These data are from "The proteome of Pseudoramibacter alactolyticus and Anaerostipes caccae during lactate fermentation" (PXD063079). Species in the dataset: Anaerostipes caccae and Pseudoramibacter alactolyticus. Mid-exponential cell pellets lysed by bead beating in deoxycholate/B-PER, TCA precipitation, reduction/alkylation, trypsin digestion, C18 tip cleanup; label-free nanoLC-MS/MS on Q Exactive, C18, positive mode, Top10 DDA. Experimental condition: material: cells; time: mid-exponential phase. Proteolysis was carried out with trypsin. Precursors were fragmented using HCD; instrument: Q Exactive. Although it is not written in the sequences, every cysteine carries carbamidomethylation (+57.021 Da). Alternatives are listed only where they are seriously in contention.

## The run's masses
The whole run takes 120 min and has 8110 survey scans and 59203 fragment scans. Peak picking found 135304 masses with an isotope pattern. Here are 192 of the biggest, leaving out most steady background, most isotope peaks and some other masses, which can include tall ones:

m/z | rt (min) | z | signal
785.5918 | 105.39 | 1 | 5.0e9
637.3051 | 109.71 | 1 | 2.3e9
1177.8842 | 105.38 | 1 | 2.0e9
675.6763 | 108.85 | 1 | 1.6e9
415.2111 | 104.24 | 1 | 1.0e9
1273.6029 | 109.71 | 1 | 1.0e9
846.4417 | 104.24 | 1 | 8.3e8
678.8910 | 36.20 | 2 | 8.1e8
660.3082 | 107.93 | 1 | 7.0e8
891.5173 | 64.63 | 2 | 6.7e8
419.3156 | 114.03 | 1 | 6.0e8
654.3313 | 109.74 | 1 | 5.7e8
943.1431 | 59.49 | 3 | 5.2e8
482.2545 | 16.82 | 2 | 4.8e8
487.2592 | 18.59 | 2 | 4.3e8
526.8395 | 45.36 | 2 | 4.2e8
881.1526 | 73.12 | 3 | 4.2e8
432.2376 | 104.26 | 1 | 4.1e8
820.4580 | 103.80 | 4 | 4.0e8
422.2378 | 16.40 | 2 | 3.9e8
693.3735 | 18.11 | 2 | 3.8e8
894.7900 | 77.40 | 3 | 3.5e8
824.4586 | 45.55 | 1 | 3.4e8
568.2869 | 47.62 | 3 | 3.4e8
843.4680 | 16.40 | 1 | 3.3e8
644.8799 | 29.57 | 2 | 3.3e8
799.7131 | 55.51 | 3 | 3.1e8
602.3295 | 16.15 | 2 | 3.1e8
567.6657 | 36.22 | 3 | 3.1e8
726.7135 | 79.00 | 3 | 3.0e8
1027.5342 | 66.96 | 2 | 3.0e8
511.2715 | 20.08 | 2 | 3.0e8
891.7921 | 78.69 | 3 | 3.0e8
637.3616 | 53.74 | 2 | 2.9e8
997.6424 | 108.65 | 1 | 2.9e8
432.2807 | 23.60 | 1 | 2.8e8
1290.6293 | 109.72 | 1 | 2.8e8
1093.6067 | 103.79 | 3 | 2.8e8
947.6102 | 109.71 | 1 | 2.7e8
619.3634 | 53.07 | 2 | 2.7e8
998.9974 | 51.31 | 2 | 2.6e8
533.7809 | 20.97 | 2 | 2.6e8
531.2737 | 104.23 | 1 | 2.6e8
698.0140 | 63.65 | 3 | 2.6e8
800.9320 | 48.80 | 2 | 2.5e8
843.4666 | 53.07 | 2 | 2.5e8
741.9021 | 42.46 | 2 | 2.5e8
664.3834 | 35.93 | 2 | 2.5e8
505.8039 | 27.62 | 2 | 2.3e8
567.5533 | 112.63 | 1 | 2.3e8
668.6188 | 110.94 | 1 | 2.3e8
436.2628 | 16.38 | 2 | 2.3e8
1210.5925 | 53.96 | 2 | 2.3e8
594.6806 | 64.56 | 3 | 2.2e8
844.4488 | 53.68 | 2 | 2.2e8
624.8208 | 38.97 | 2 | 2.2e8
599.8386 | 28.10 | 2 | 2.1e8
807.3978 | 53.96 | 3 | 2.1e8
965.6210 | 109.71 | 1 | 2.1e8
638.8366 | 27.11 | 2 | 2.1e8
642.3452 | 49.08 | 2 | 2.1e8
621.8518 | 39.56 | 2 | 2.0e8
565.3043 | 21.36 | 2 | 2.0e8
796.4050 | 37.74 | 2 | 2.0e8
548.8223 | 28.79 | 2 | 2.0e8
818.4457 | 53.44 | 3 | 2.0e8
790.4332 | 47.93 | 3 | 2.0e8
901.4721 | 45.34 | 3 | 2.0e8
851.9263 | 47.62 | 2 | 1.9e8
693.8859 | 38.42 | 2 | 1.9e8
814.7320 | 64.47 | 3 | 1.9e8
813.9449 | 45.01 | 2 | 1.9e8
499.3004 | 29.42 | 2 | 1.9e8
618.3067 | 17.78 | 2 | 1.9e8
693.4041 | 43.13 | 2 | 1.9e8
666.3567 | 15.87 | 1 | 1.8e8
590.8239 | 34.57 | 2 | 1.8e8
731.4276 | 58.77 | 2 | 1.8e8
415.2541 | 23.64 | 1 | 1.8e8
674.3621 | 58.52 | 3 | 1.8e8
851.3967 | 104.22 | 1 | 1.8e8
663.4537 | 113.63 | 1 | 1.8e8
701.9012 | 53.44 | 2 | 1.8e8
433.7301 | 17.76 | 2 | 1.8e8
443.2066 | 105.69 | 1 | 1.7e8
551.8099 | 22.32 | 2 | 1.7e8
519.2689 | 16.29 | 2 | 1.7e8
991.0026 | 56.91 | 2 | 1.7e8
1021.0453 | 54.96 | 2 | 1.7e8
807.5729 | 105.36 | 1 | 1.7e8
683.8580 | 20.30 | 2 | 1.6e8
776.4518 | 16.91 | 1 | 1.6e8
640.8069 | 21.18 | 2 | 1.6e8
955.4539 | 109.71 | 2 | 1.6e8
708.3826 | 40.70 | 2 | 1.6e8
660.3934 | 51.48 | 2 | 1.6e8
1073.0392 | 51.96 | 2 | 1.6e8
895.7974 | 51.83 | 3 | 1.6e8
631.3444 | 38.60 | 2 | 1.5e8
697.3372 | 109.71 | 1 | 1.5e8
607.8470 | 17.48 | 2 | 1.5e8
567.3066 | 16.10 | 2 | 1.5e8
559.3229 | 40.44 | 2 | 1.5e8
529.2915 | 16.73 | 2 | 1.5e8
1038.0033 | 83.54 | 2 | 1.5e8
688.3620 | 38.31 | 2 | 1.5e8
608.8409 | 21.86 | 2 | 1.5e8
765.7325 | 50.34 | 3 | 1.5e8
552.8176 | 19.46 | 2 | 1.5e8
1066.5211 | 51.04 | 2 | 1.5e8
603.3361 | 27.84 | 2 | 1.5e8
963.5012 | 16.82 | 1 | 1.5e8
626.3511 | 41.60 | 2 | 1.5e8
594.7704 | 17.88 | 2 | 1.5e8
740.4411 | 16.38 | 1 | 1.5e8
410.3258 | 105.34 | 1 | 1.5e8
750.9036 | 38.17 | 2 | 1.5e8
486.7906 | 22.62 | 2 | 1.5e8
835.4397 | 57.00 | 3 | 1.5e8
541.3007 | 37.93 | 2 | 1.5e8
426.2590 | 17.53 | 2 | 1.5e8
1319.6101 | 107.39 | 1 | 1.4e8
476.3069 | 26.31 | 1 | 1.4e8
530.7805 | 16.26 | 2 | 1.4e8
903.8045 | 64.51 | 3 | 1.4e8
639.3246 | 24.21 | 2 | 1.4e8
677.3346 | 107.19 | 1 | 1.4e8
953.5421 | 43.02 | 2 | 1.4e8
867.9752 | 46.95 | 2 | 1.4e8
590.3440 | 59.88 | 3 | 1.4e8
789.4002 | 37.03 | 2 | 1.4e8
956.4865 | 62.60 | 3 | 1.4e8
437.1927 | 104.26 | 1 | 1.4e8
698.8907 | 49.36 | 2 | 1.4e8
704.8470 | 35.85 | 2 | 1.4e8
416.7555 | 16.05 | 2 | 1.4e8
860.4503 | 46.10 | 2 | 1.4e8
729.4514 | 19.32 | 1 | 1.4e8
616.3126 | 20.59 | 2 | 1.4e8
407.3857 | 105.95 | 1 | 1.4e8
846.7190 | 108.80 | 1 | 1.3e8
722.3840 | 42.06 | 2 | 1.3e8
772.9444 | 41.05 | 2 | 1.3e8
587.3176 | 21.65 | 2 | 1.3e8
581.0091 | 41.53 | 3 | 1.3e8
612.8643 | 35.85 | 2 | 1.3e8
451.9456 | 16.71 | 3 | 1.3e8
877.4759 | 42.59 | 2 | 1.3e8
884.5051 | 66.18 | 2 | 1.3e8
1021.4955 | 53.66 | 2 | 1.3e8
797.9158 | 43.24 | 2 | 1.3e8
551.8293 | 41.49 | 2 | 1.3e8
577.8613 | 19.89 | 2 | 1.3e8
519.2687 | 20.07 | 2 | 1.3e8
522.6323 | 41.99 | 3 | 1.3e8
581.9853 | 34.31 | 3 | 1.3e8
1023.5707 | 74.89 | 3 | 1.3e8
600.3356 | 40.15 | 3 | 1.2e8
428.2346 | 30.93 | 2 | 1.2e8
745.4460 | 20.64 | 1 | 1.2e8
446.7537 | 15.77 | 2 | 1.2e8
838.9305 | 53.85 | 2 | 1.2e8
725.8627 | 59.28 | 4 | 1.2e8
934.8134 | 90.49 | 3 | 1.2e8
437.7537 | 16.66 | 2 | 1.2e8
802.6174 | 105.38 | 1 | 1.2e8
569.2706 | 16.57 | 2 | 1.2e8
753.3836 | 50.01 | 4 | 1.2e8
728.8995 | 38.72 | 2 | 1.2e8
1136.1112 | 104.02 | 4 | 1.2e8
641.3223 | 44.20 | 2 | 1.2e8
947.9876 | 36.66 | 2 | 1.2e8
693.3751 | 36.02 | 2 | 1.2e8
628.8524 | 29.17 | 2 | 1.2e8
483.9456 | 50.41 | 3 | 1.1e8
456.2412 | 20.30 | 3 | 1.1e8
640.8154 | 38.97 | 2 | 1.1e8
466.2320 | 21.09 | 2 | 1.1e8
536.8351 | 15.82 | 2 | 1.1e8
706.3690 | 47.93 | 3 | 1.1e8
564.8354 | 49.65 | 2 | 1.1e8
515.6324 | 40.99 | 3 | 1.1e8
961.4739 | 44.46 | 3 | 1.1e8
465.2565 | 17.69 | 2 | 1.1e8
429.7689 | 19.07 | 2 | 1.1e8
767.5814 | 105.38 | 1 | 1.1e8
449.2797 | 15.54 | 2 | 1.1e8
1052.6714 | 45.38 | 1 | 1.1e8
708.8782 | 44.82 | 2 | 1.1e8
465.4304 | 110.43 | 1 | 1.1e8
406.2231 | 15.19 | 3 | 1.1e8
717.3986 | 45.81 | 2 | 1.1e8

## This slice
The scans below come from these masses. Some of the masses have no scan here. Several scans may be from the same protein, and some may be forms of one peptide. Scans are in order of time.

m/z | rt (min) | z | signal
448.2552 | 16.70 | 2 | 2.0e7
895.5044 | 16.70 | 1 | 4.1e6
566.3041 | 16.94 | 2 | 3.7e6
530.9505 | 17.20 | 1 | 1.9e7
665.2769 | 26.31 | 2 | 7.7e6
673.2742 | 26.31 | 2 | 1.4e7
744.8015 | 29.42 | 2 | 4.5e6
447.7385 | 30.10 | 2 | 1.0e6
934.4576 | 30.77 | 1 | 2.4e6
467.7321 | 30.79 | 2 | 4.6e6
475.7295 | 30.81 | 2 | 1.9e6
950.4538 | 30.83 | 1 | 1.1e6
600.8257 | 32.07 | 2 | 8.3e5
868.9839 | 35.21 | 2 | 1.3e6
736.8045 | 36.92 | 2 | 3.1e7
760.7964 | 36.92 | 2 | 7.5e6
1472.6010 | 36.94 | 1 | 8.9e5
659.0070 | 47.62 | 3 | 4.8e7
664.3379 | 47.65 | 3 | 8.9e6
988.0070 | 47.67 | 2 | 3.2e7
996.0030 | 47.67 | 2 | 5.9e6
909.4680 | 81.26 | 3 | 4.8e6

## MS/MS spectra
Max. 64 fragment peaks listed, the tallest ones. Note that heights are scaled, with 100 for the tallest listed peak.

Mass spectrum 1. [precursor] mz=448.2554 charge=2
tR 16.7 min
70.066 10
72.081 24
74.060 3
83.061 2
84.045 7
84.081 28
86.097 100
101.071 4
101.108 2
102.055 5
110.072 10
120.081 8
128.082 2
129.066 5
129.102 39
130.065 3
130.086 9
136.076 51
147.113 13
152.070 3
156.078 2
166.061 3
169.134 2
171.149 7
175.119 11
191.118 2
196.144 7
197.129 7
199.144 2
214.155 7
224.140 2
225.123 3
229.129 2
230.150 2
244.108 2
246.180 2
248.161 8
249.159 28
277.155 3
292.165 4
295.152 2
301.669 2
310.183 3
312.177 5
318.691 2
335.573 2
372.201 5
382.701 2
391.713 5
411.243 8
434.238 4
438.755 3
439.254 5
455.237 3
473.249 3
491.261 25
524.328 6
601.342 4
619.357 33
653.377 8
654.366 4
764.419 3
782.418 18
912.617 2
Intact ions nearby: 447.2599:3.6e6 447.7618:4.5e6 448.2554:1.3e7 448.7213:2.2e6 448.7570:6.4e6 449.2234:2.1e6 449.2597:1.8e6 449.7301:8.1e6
Sequence: LYKGWTK (99%)
Fragment assignments: Imm-T (74.060) | Imm-K-17 (84.081) | Imm-L/I (86.097) | Imm-K (101.108) | y1-18 (129.102) | y1-17 (130.086) | Imm-Y (136.076) | y1 (147.113) | y2-18 (230.150) | internal-GW (244.108) | y2 (248.161) | a2 (249.159) | b2 (277.155) | internal-YK (292.165) | y5-17^2+ (301.669) | y5^2+ (310.183) | internal-KGW (372.201) | y6^2+ (391.713) | y3 (434.238) | precursor-18^2+ (439.254) | y4-18 (473.249) | y4 (491.261) | y5-18 (601.342) | y5 (619.357) | y6 (782.418)

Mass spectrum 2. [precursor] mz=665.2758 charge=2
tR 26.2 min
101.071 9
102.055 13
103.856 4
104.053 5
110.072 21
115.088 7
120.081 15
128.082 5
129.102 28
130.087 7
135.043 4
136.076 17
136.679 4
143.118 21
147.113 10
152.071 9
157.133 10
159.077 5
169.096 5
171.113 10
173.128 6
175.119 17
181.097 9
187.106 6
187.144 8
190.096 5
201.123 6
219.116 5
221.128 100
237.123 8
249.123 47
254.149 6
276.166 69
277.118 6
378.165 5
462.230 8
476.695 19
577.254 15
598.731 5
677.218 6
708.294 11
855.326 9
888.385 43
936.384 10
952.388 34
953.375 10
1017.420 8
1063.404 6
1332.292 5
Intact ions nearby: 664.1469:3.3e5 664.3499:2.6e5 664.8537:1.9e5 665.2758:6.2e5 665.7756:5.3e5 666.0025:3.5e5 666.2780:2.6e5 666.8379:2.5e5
Sequence: TFEPM[+15.9949]MDADTR (95%)
Fragment assignments: Imm-E (102.055) | Imm-M (104.053) | Imm-F (120.081) | y1 (175.119) | a2 (221.128) | b2 (249.123) | y2 (276.166) | internal-FE (277.118) | b3 (378.165) | y4 (462.230) | y8^2+ (476.695) | y5 (577.254) | y6 (708.294) | y7 (855.326) | y8-64 (888.385) | y8 (952.388) | y9-18 (1063.404)

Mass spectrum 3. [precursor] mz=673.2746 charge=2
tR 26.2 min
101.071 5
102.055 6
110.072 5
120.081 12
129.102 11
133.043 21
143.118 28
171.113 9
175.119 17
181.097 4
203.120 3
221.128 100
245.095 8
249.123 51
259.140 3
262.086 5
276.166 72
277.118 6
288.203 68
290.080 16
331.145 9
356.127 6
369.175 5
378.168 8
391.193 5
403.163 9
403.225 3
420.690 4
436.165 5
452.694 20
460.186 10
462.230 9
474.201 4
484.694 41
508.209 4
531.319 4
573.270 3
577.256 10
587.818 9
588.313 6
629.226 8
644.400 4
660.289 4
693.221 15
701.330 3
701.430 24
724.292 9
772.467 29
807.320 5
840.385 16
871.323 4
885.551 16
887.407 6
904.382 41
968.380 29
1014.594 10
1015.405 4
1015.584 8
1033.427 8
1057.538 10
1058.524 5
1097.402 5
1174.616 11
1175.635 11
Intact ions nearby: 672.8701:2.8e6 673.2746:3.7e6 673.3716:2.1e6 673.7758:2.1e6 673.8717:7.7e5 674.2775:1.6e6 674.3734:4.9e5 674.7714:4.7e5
Compared with scan 2, this peptide measures about 16.00 Da heavier. Recurring here: that scan's b2, b3, y1, y2, y4 and y5. Shifted by that mass, divided by the ion's charge: scan 2's y6 to 724.292, y7 to 871.323, y8 to 968.380, y8^2+ to 484.694.
Sequence: TFEPM[+15.9949]M[+15.9949]DADTR (99%)
Fragment assignments: Imm-E (102.055) | Imm-F (120.081) | y1 (175.119) | a2 (221.128) | internal-PM[+15.9949] (245.095) | b2 (249.123) | y2-17 (259.140) | y2 (276.166) | internal-FE (277.118) | b3 (378.168) | y3 (391.193) | y7^2+ (436.165) | y8-64^2+ (452.694) | y4 (462.230) | y8^2+ (484.694) | y5 (577.256) | internal-PM[+15.9949]M[+15.9949]DAD (693.221) | y6 (724.292) | y7 (871.323) | y8-64 (904.382) | y8 (968.380) | y9-64 (1033.427)

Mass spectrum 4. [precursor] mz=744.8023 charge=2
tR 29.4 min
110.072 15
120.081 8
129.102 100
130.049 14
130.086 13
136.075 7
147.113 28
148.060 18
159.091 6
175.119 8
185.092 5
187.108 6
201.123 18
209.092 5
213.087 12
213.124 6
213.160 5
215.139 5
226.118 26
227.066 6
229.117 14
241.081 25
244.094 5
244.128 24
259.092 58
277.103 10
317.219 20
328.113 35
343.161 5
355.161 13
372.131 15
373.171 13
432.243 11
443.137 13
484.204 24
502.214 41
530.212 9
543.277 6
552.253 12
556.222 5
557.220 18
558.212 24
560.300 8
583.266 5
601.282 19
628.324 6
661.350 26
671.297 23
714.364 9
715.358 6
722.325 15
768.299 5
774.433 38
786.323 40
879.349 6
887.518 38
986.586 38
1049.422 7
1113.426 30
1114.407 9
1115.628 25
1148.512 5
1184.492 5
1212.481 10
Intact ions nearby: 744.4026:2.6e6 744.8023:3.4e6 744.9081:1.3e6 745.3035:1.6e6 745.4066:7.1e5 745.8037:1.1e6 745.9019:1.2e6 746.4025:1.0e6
Sequence: SM[+15.9949]HWIDPDDVEE (99%)
Fragment assignments: Imm-H (110.072) | y1-18 (130.049) | y1 (148.060) | Imm-W (159.091) | y2-18 (259.092) | y2 (277.103) | internal-DPD (328.113) | b3 (372.131) | internal-DPDD (443.137) | internal-HWID (552.253) | internal-PDDVE (556.222) | b9^2+ (557.220) | b4 (558.212) | b5 (671.297) | b6-64 (722.325) | b6 (786.323) | b9 (1113.426) | b10 (1212.481)

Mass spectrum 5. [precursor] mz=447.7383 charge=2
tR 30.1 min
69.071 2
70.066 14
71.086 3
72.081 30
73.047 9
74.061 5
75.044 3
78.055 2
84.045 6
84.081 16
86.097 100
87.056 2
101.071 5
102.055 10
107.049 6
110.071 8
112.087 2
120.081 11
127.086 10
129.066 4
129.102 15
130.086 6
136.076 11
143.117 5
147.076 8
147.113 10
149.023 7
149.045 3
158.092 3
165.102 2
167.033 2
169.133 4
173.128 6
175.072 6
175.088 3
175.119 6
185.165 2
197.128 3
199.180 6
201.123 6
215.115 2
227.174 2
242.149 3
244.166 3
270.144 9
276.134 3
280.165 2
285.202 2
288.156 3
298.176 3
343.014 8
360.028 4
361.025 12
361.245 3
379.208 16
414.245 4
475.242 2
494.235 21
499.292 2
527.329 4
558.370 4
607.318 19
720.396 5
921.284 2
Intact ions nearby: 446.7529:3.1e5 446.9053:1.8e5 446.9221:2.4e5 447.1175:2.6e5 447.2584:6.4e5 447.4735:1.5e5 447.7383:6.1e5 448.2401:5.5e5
Sequence: SSLIDFGR (99%)
Fragment assignments: Imm-L/I (86.097) | Imm-R-17 (112.087) | Imm-F (120.081) | a2 (147.076) | y1-17 (158.092) | internal-SL-28 (173.128) | b2 (175.072) | y1 (175.119) | internal-LI-28 (199.180) | internal-SL (201.123) | y2-17 (215.115) | internal-LI (227.174) | b3-18 (270.144) | b3 (288.156) | y3 (379.208) | y4 (494.235) | y5 (607.318) | y6 (720.396)

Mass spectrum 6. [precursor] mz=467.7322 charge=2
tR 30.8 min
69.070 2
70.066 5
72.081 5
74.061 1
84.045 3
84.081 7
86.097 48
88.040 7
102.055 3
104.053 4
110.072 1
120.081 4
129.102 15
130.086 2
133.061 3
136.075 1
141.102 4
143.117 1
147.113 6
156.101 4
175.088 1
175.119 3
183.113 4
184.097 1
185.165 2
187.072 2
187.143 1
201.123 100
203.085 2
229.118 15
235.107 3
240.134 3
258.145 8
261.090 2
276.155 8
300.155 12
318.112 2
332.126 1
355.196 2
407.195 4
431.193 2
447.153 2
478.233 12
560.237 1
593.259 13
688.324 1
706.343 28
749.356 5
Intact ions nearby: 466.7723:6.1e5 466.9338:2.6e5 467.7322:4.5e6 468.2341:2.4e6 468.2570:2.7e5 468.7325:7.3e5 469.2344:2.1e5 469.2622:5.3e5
Sequence: DILDAMEK (99%)
Fragment assignments: Imm-E-18 (84.045) | Imm-K-17 (84.081) | Imm-L/I (86.097) | a1 (88.040) | Imm-E (102.055) | Imm-M (104.053) | y1-18 (129.102) | y1-17 (130.086) | y1 (147.113) | internal-AM-28 (175.088) | internal-DA (187.072) | a2 (201.123) | internal-AM (203.085) | b2 (229.118) | y2-18 (258.145) | internal-ME (261.090) | y2 (276.155) | internal-LDA (300.155) | internal-DAM (318.112) | internal-AME (332.126) | y3 (407.195) | internal-LDAM (431.193) | internal-DAME (447.153) | y4 (478.233) | y5 (593.259) | y6 (706.343)

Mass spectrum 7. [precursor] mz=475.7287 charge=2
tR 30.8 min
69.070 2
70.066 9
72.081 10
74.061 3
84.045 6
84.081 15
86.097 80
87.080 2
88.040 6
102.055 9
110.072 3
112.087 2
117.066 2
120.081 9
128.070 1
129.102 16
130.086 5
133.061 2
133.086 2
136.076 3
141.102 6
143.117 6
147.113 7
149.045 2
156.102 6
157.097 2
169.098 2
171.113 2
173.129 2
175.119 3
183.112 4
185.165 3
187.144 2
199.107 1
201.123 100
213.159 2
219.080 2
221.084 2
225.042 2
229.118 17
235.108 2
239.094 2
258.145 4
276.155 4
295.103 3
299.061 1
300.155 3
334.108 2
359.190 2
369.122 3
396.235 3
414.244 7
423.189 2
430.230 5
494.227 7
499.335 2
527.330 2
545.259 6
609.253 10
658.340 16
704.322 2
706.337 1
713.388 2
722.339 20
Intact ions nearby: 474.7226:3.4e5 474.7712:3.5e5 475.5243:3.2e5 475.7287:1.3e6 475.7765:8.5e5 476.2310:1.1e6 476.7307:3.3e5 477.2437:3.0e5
Against scan 6, the neutral mass is about 15.99 Da heavier. Shared peaks include scan 6's b2, y1 and y2. Moved by the same mass: that scan's y3 to 423.189, y4 to 494.227, y5 to 609.253, y6 to 722.339.
Sequence: DILDAM[+15.9949]EK (99%)
Fragment assignments: Imm-E-18 (84.045) | Imm-K-17 (84.081) | Imm-L/I (86.097) | a1 (88.040) | Imm-E (102.055) | y1-18 (129.102) | y1-17 (130.086) | y1 (147.113) | a2 (201.123) | internal-AM[+15.9949] (219.080) | b2 (229.118) | y2-18 (258.145) | y2 (276.155) | internal-LDA (300.155) | internal-DAM[+15.9949] (334.108) | y3-64 (359.190) | y3 (423.189) | y4-64 (430.230) | y4 (494.227) | y5-64 (545.259) | y5 (609.253) | y6-64 (658.340) | y6-18 (704.322) | y6 (722.339)

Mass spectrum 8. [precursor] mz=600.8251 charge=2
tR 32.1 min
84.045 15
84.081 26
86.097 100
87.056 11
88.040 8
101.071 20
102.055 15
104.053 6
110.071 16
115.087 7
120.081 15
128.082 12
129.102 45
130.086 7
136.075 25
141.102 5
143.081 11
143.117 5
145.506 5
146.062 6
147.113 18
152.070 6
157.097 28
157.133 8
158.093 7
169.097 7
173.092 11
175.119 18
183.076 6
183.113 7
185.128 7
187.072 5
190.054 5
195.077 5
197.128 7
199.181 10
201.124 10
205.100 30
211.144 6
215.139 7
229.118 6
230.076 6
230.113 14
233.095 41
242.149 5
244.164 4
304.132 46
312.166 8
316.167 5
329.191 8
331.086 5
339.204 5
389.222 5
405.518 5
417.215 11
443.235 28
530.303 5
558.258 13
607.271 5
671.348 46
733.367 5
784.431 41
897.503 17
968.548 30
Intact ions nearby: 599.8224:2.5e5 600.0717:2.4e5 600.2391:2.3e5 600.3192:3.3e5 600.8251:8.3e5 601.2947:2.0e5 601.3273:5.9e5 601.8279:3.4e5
Sequence: TMALIIDNPGR (99%)
Fragment assignments: Imm-L/I (86.097) | Imm-N (87.056) | Imm-D (88.040) | Imm-M (104.053) | internal-AL-28 (157.133) | y1-17 (158.093) | y1 (175.119) | internal-AL (185.128) | internal-ID-28 (201.124) | a2 (205.100) | internal-ID (229.118) | internal-DN (230.076) | b2 (233.095) | b3 (304.132) | y3-17 (312.166) | internal-MAL (316.167) | y3 (329.191) | a4 (389.222) | b4 (417.215) | y4 (443.235) | b5 (530.303) | y5 (558.258) | y6 (671.348) | y7 (784.431) | y8 (897.503) | y9 (968.548)

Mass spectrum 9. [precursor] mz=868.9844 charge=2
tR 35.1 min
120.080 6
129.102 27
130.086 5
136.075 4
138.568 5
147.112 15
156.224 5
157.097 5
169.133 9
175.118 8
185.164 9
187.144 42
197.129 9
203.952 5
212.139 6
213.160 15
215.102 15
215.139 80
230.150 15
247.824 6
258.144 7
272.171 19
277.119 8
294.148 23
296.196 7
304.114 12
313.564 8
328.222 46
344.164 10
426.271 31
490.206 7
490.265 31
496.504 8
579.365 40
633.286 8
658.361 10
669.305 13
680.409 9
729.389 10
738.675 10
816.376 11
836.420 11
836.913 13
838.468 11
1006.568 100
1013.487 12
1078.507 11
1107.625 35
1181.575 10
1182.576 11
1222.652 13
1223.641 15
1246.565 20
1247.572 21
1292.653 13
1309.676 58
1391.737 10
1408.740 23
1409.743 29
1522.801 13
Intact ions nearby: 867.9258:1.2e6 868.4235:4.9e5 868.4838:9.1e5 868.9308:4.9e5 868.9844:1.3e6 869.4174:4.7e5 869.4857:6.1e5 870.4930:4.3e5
Sequence: TIIVSDTPAGTTPPIPR as its M+1 isotope (99%)
Fragment assignments: y1 (175.118) | internal-IV-28 (185.164) | a2 (187.144) | b2-18 (197.129) | internal-IV (213.160) | b2 (215.139) | y2 (272.171) | internal-SDT (304.114) | b3 (328.222) | y5 (579.365) | y6 (680.409) | y8 (838.468) | y10 (1006.568) | y11 (1107.625) | y12 (1222.652) | y13-17 (1292.653) | y13 (1309.676) | y14 (1408.740) | y14 iso1 (1409.743)

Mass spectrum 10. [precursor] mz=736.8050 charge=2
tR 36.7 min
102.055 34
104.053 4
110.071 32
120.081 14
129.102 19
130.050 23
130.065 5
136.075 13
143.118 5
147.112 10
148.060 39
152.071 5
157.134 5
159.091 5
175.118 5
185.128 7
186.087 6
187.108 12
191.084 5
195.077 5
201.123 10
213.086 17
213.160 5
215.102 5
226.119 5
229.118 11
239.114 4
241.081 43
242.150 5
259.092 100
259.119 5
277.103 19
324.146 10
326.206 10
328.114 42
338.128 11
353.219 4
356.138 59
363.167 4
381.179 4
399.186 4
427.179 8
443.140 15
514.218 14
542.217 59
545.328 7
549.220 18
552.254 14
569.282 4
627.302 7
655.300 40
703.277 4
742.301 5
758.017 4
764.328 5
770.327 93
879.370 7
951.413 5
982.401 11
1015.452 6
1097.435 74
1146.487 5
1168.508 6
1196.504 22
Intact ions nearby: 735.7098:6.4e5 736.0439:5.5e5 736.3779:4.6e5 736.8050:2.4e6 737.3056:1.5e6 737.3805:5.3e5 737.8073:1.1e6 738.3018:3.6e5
Relative to scan 4, this peptide measures about 15.99 Da lighter. Recurring here: that scan's y1 and y2. Shifted by that mass: scan 4's b3 to 356.138, b4 to 542.217, b5 to 655.300, b6 to 770.327, b9 to 1097.435.
Sequence: SMHWIDPDDVEE (99%)
Fragment assignments: Imm-E (102.055) | Imm-M (104.053) | Imm-H (110.071) | y1-18 (130.050) | y1 (148.060) | Imm-W (159.091) | internal-DV-28 (187.108) | a2 (191.084) | internal-ID-28 (201.123) | internal-DP (213.086) | internal-DV (215.102) | internal-ID (229.118) | y2-18 (259.092) | y2 (277.103) | internal-HW (324.146) | internal-DPD (328.114) | b3-18 (338.128) | b3 (356.138) | internal-PDDV (427.179) | internal-DPDD (443.140) | b4 (542.217) | b9^2+ (549.220) | internal-HWID (552.254) | a5 (627.302) | b5 (655.300) | y6 (703.277) | b6 (770.327) | b8 (982.401) | b9 (1097.435) | a10 (1168.508) | b10 (1196.504)

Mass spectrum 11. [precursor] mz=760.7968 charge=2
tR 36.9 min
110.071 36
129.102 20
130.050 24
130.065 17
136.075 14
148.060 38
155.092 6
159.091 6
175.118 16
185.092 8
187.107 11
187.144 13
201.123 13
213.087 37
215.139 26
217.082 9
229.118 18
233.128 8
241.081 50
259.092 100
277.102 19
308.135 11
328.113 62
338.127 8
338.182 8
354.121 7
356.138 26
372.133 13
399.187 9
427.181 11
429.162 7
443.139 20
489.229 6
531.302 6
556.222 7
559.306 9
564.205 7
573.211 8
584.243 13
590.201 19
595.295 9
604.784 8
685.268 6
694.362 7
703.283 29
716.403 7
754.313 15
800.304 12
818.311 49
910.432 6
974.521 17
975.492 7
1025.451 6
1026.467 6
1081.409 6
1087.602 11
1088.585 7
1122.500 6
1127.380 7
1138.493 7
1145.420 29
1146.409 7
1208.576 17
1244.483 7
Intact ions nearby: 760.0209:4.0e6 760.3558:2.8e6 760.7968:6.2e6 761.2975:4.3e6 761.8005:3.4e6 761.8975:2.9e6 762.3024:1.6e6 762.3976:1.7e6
Against scan 4, the neutral mass is about 31.99 Da heavier. The peaks in common include that scan's b3, y1 and y2. Moved by the same mass, divided by the ion's charge: scan 4's b4 to 590.201, b5 to 703.283, b6 to 818.311, b9 to 1145.420, b9^2+ to 573.211.
Sequence: SM[+15.9949]HW[+31.9898]IDPDDVEE (55%); or SMH[+15.9949]W[+31.9898]IDPDDVEE (15%)
Fragment assignments, taking the likeliest candidate: Imm-H (110.071) | y1-18 (130.050) | y1 (148.060) | Imm-W (159.091) | y2-18 (259.092) | y2 (277.102) | b3-64 (308.135) | internal-DPD (328.113) | b3-18 (354.121) | b3 (372.133) | internal-PDDV (427.181) | internal-DPDD (443.139) | internal-PDDVE (556.222) | b9-18^2+ (564.205) | b9^2+ (573.211) | internal-HW[+31.9898]ID (584.243) | b4 (590.201) | b5-18 (685.268) | b5 (703.283) | b6-64 (754.313) | b6-18 (800.304) | b6 (818.311) | b9 (1145.420) | b10 (1244.483)

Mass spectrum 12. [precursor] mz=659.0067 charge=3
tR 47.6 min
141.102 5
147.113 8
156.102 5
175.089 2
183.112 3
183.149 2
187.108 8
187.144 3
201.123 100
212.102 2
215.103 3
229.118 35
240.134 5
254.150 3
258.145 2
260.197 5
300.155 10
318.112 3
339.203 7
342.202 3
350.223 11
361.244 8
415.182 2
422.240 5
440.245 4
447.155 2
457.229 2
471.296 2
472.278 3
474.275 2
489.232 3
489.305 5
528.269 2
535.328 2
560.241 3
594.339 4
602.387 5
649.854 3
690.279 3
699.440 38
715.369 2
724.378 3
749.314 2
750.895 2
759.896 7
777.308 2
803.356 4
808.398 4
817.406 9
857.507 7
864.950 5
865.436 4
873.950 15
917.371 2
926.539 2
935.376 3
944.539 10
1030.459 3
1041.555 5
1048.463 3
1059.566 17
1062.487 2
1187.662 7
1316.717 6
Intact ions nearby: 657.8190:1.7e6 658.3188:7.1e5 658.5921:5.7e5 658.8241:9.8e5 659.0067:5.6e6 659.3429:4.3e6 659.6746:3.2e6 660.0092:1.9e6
Compared with scan 6, the neutral mass is about 1040.55 Da heavier. The peaks in common include that scan's b2 and y1. Moved by the same mass: scan 6's y2 to 1316.717 (y12 here).
Sequence: DILDAMEKDSGTPLQTLK (99%)
Fragment assignments: y1 (147.113) | a2 (201.123) | b2 (229.118) | internal-EK-18 (240.134) | internal-EK (258.145) | y2 (260.197) | internal-LDA (300.155) | internal-DAM (318.112) | internal-PLQ (339.203) | b3 (342.202) | y6^2+ (350.223) | y3 (361.244) | internal-DAME (447.155) | b4 (457.229) | y4-18 (471.296) | y4-17 (472.278) | y4 (489.305) | b5 (528.269) | y11^2+ (594.339) | y5 (602.387) | y12-18^2+ (649.854) | y6 (699.440) | y13-18^2+ (715.369) | y13^2+ (724.378) | y14-18^2+ (750.895) | y14^2+ (759.896) | y15-18^2+ (808.398) | y15^2+ (817.406) | y8 (857.507) | y16-18^2+ (864.950) | y16-17^2+ (865.436) | y16^2+ (873.950) | y9-18 (926.539) | y9 (944.539) | y10-18 (1041.555) | y10 (1059.566) | y11 (1187.662) | y12 (1316.717)

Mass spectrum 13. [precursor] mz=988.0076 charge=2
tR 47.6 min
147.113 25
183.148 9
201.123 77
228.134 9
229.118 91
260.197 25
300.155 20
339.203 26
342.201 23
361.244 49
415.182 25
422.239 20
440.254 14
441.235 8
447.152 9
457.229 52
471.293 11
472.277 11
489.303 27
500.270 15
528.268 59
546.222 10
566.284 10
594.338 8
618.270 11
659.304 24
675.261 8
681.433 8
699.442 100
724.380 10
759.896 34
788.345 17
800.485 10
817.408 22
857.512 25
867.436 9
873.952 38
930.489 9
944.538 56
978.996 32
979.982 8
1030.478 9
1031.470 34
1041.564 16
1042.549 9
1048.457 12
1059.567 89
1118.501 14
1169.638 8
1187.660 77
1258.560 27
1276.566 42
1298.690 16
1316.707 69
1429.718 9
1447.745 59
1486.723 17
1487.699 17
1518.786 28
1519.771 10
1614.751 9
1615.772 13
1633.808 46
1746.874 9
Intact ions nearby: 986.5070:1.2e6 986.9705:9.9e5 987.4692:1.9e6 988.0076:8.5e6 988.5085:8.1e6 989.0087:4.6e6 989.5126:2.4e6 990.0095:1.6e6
The same neutral mass as scan 12, at another charge and at about the same time. Shared peaks include that scan's y10, y11, y11^2+, y12, y13^2+, y14^2+, y15^2+ and y16^2+.
Sequence: DILDAMEKDSGTPLQTLK (99%)
Fragment assignments: y1 (147.113) | a2 (201.123) | b2 (229.118) | y2 (260.197) | internal-LDA (300.155) | internal-PLQ (339.203) | b3 (342.201) | y3 (361.244) | internal-DAME (447.152) | b4 (457.229) | y4-18 (471.293) | y4-17 (472.277) | y4 (489.303) | a5 (500.270) | b5 (528.268) | y11^2+ (594.338) | b6 (659.304) | y6-18 (681.433) | y6 (699.442) | y13^2+ (724.380) | y14^2+ (759.896) | b7 (788.345) | y7 (800.485) | y15^2+ (817.408) | y8 (857.512) | y16^2+ (873.952) | y17^2+ (930.489) | y9 (944.538) | precursor-18^2+ (978.996) | b9 (1031.470) | y10-18 (1041.564) | y10-17 (1042.549) | y10 (1059.567) | b10 (1118.501) | y11-18 (1169.638) | y11 (1187.660) | b12-18 (1258.560) | b12 (1276.566) | y12-18 (1298.690) | y12 (1316.707) | y13-18 (1429.718) | y13 (1447.745) | b14 (1486.723) | y14 (1518.786) | b15 (1614.751) | y15 (1633.808) | y16 (1746.874)

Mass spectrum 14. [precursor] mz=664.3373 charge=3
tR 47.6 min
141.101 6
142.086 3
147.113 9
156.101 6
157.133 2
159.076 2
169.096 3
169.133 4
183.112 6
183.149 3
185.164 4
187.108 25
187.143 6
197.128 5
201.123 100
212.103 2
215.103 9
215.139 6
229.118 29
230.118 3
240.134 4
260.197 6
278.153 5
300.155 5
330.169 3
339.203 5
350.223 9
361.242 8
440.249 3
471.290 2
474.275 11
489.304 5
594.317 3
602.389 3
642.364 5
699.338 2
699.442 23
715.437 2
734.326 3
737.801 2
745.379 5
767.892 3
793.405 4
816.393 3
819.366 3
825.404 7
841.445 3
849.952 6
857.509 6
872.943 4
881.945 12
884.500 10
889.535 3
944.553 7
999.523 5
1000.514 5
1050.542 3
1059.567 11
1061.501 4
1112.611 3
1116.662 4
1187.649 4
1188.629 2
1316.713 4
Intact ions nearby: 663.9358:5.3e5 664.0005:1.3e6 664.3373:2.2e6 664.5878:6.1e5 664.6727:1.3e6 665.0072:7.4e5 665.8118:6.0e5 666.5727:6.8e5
Compared with scan 13, this peptide measures about 15.99 Da heavier. The peaks in common include that scan's y3, y4, y6, y8, y9, y10, y11 and y12. Shifted by that mass, divided by the ion's charge: scan 13's y14^2+ to 767.892, y15^2+ to 825.404, y16^2+ to 881.945.
Sequence: DILDAM[+15.9949]EKDSGTPLQTLK (99%)
Fragment assignments: y1 (147.113) | internal-GT (159.076) | internal-TL-28 (187.143) | internal-TL-18 (197.128) | a2 (201.123) | internal-TL (215.139) | b2 (229.118) | y2 (260.197) | internal-LDA (300.155) | internal-PLQ (339.203) | y6^2+ (350.223) | y3 (361.242) | internal-TPLQ (440.249) | y4-18 (471.290) | y4 (489.304) | y5 (602.389) | y6 (699.442) | y14^2+ (767.892) | y15-64^2+ (793.405) | y15-18^2+ (816.393) | y15^2+ (825.404) | y16-64^2+ (849.952) | y8 (857.509) | y16-18^2+ (872.943) | y16^2+ (881.945) | y9 (944.553) | y10 (1059.567) | y11 (1187.649) | y12 (1316.713)

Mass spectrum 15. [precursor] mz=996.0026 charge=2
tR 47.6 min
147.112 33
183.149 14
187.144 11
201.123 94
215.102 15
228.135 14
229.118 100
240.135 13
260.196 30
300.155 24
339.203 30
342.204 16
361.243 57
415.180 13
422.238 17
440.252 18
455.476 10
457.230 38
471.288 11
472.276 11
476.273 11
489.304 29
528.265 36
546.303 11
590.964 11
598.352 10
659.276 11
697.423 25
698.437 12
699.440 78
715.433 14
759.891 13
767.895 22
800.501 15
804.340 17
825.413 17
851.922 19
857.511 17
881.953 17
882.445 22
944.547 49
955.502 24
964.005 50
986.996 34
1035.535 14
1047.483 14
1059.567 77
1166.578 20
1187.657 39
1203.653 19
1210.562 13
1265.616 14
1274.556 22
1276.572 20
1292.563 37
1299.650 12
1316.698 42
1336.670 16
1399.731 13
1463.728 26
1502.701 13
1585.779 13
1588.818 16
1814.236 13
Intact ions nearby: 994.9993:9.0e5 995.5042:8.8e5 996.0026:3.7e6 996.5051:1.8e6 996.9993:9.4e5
Same neutral mass as scan 14, at another charge and at about the same time. Shared peaks include scan 14's y8, y9, y10, y11, y12, y14^2+, y15^2+ and y16^2+.
Sequence: DILDAM[+15.9949]EKDSGTPLQTLK (99%)
Fragment assignments: y1 (147.112) | a2 (201.123) | b2 (229.118) | y2 (260.196) | internal-LDA (300.155) | internal-PLQ (339.203) | b3 (342.204) | y3 (361.243) | internal-TPLQ (440.252) | b4 (457.230) | y4-18 (471.288) | y4-17 (472.276) | y4 (489.304) | b5 (528.265) | y6 (699.440) | y14^2+ (767.895) | y7 (800.501) | b7 (804.340) | y15^2+ (825.413) | y8 (857.511) | y16^2+ (881.953) | y9 (944.547) | precursor-64^2+ (964.005) | precursor-18^2+ (986.996) | b9 (1047.483) | y10 (1059.567) | y11 (1187.657) | b12-18 (1274.556) | b12 (1292.563) | y12 (1316.698) | y13 (1463.728) | b14 (1502.701)

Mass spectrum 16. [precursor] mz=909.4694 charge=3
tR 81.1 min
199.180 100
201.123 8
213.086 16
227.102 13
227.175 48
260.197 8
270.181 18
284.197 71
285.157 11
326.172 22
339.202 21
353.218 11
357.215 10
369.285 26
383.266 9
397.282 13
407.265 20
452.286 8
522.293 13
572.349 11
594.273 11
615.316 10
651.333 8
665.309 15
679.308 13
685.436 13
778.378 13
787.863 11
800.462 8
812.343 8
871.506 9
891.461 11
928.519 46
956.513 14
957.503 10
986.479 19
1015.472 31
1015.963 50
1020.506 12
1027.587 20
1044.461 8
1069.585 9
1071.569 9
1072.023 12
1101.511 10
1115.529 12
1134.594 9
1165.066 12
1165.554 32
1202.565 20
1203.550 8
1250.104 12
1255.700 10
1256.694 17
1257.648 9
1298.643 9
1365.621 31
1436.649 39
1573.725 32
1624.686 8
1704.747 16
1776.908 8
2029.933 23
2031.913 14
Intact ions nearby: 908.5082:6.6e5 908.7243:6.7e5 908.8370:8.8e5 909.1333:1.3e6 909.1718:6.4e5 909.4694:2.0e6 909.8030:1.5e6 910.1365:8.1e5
Sequence: LIGIVSLPDIMHAYTDSFTEDFLK as its M+1 isotope (99%)
Fragment assignments: a2 (199.180) | internal-SL (201.123) | internal-PD (213.086) | b2 (227.175) | y2 (260.197) | internal-GIV (270.181) | b3 (284.197) | y5^2+ (326.172) | internal-GIVS (357.215) | a4 (369.285) | internal-IGIV (383.266) | b4 (397.282) | y3 (407.265) | y4 (522.293) | internal-PDIMH (594.273) | y5 (651.333) | internal-PDIMHA (665.309) | y8 (986.479) | y17^2+ (1015.472) | y18^2+ (1072.023) | y9 (1101.511) | y19^2+ (1115.529) | y20^2+ (1165.066) | y10 (1202.565) | y22^2+ (1250.104) | y11 (1365.621) | y12 (1436.649) | y13 (1573.725) | y14 (1704.747) | y17 (2029.933)

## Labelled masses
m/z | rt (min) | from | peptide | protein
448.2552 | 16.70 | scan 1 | LYKGWTK | glpK
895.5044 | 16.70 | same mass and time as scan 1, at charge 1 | LYKGWTK | glpK
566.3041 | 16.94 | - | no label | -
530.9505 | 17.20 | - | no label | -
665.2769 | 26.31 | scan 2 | TFEPM[+15.9949]MDADTR | glpK
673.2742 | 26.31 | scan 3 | TFEPM[+15.9949]M[+15.9949]DADTR | glpK
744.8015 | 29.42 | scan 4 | SM[+15.9949]HWIDPDDVEE | glpK
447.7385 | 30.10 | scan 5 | SSLIDFGR | inorganic diphosphatase (E6MJ91)
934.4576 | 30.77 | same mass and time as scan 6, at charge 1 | DILDAMEK | glpK
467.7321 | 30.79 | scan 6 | DILDAMEK | glpK
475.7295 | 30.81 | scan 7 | DILDAM[+15.9949]EK | glpK
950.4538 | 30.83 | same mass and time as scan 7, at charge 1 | DILDAM[+15.9949]EK | glpK
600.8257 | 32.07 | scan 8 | TMALIIDNPGR | inorganic diphosphatase (E6MJ91)
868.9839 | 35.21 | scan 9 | TIIVSDTPAGTTPPIPR as its M+1 isotope | inorganic diphosphatase (E6MJ91)
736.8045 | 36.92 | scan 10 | SMHWIDPDDVEE | glpK
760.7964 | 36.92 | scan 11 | SM[+15.9949]HW[+31.9898]IDPDDVEE (uncertain) | glpK, if the peptide is right
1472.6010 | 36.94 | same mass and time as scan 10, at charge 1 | SMHWIDPDDVEE | glpK
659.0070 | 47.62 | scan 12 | DILDAMEKDSGTPLQTLK | glpK
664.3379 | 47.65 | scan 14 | DILDAM[+15.9949]EKDSGTPLQTLK | glpK
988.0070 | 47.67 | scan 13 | DILDAMEKDSGTPLQTLK | glpK
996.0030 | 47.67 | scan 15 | DILDAM[+15.9949]EKDSGTPLQTLK | glpK
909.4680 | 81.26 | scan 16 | LIGIVSLPDIMHAYTDSFTEDFLK as its M+1 isotope | inorganic diphosphatase (E6MJ91)

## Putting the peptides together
- Scans 1, 2, 3, 4, 6, 7, 10, 12, 13, 14 and 15: 5 peptides of Glycerol kinase (glpK, E6MJW5). These scans cover residues 388-405, 467-477, 480-486 and 491-502 of its 502 residues. Scan 11 may belong here too.
- Scans 5, 8, 9 and 16: 4 peptides of inorganic diphosphatase (HMP0721_2076, E6MJ91). These scans cover residues 95-105, 116-139, 206-222 and 297-304 of its 546 residues.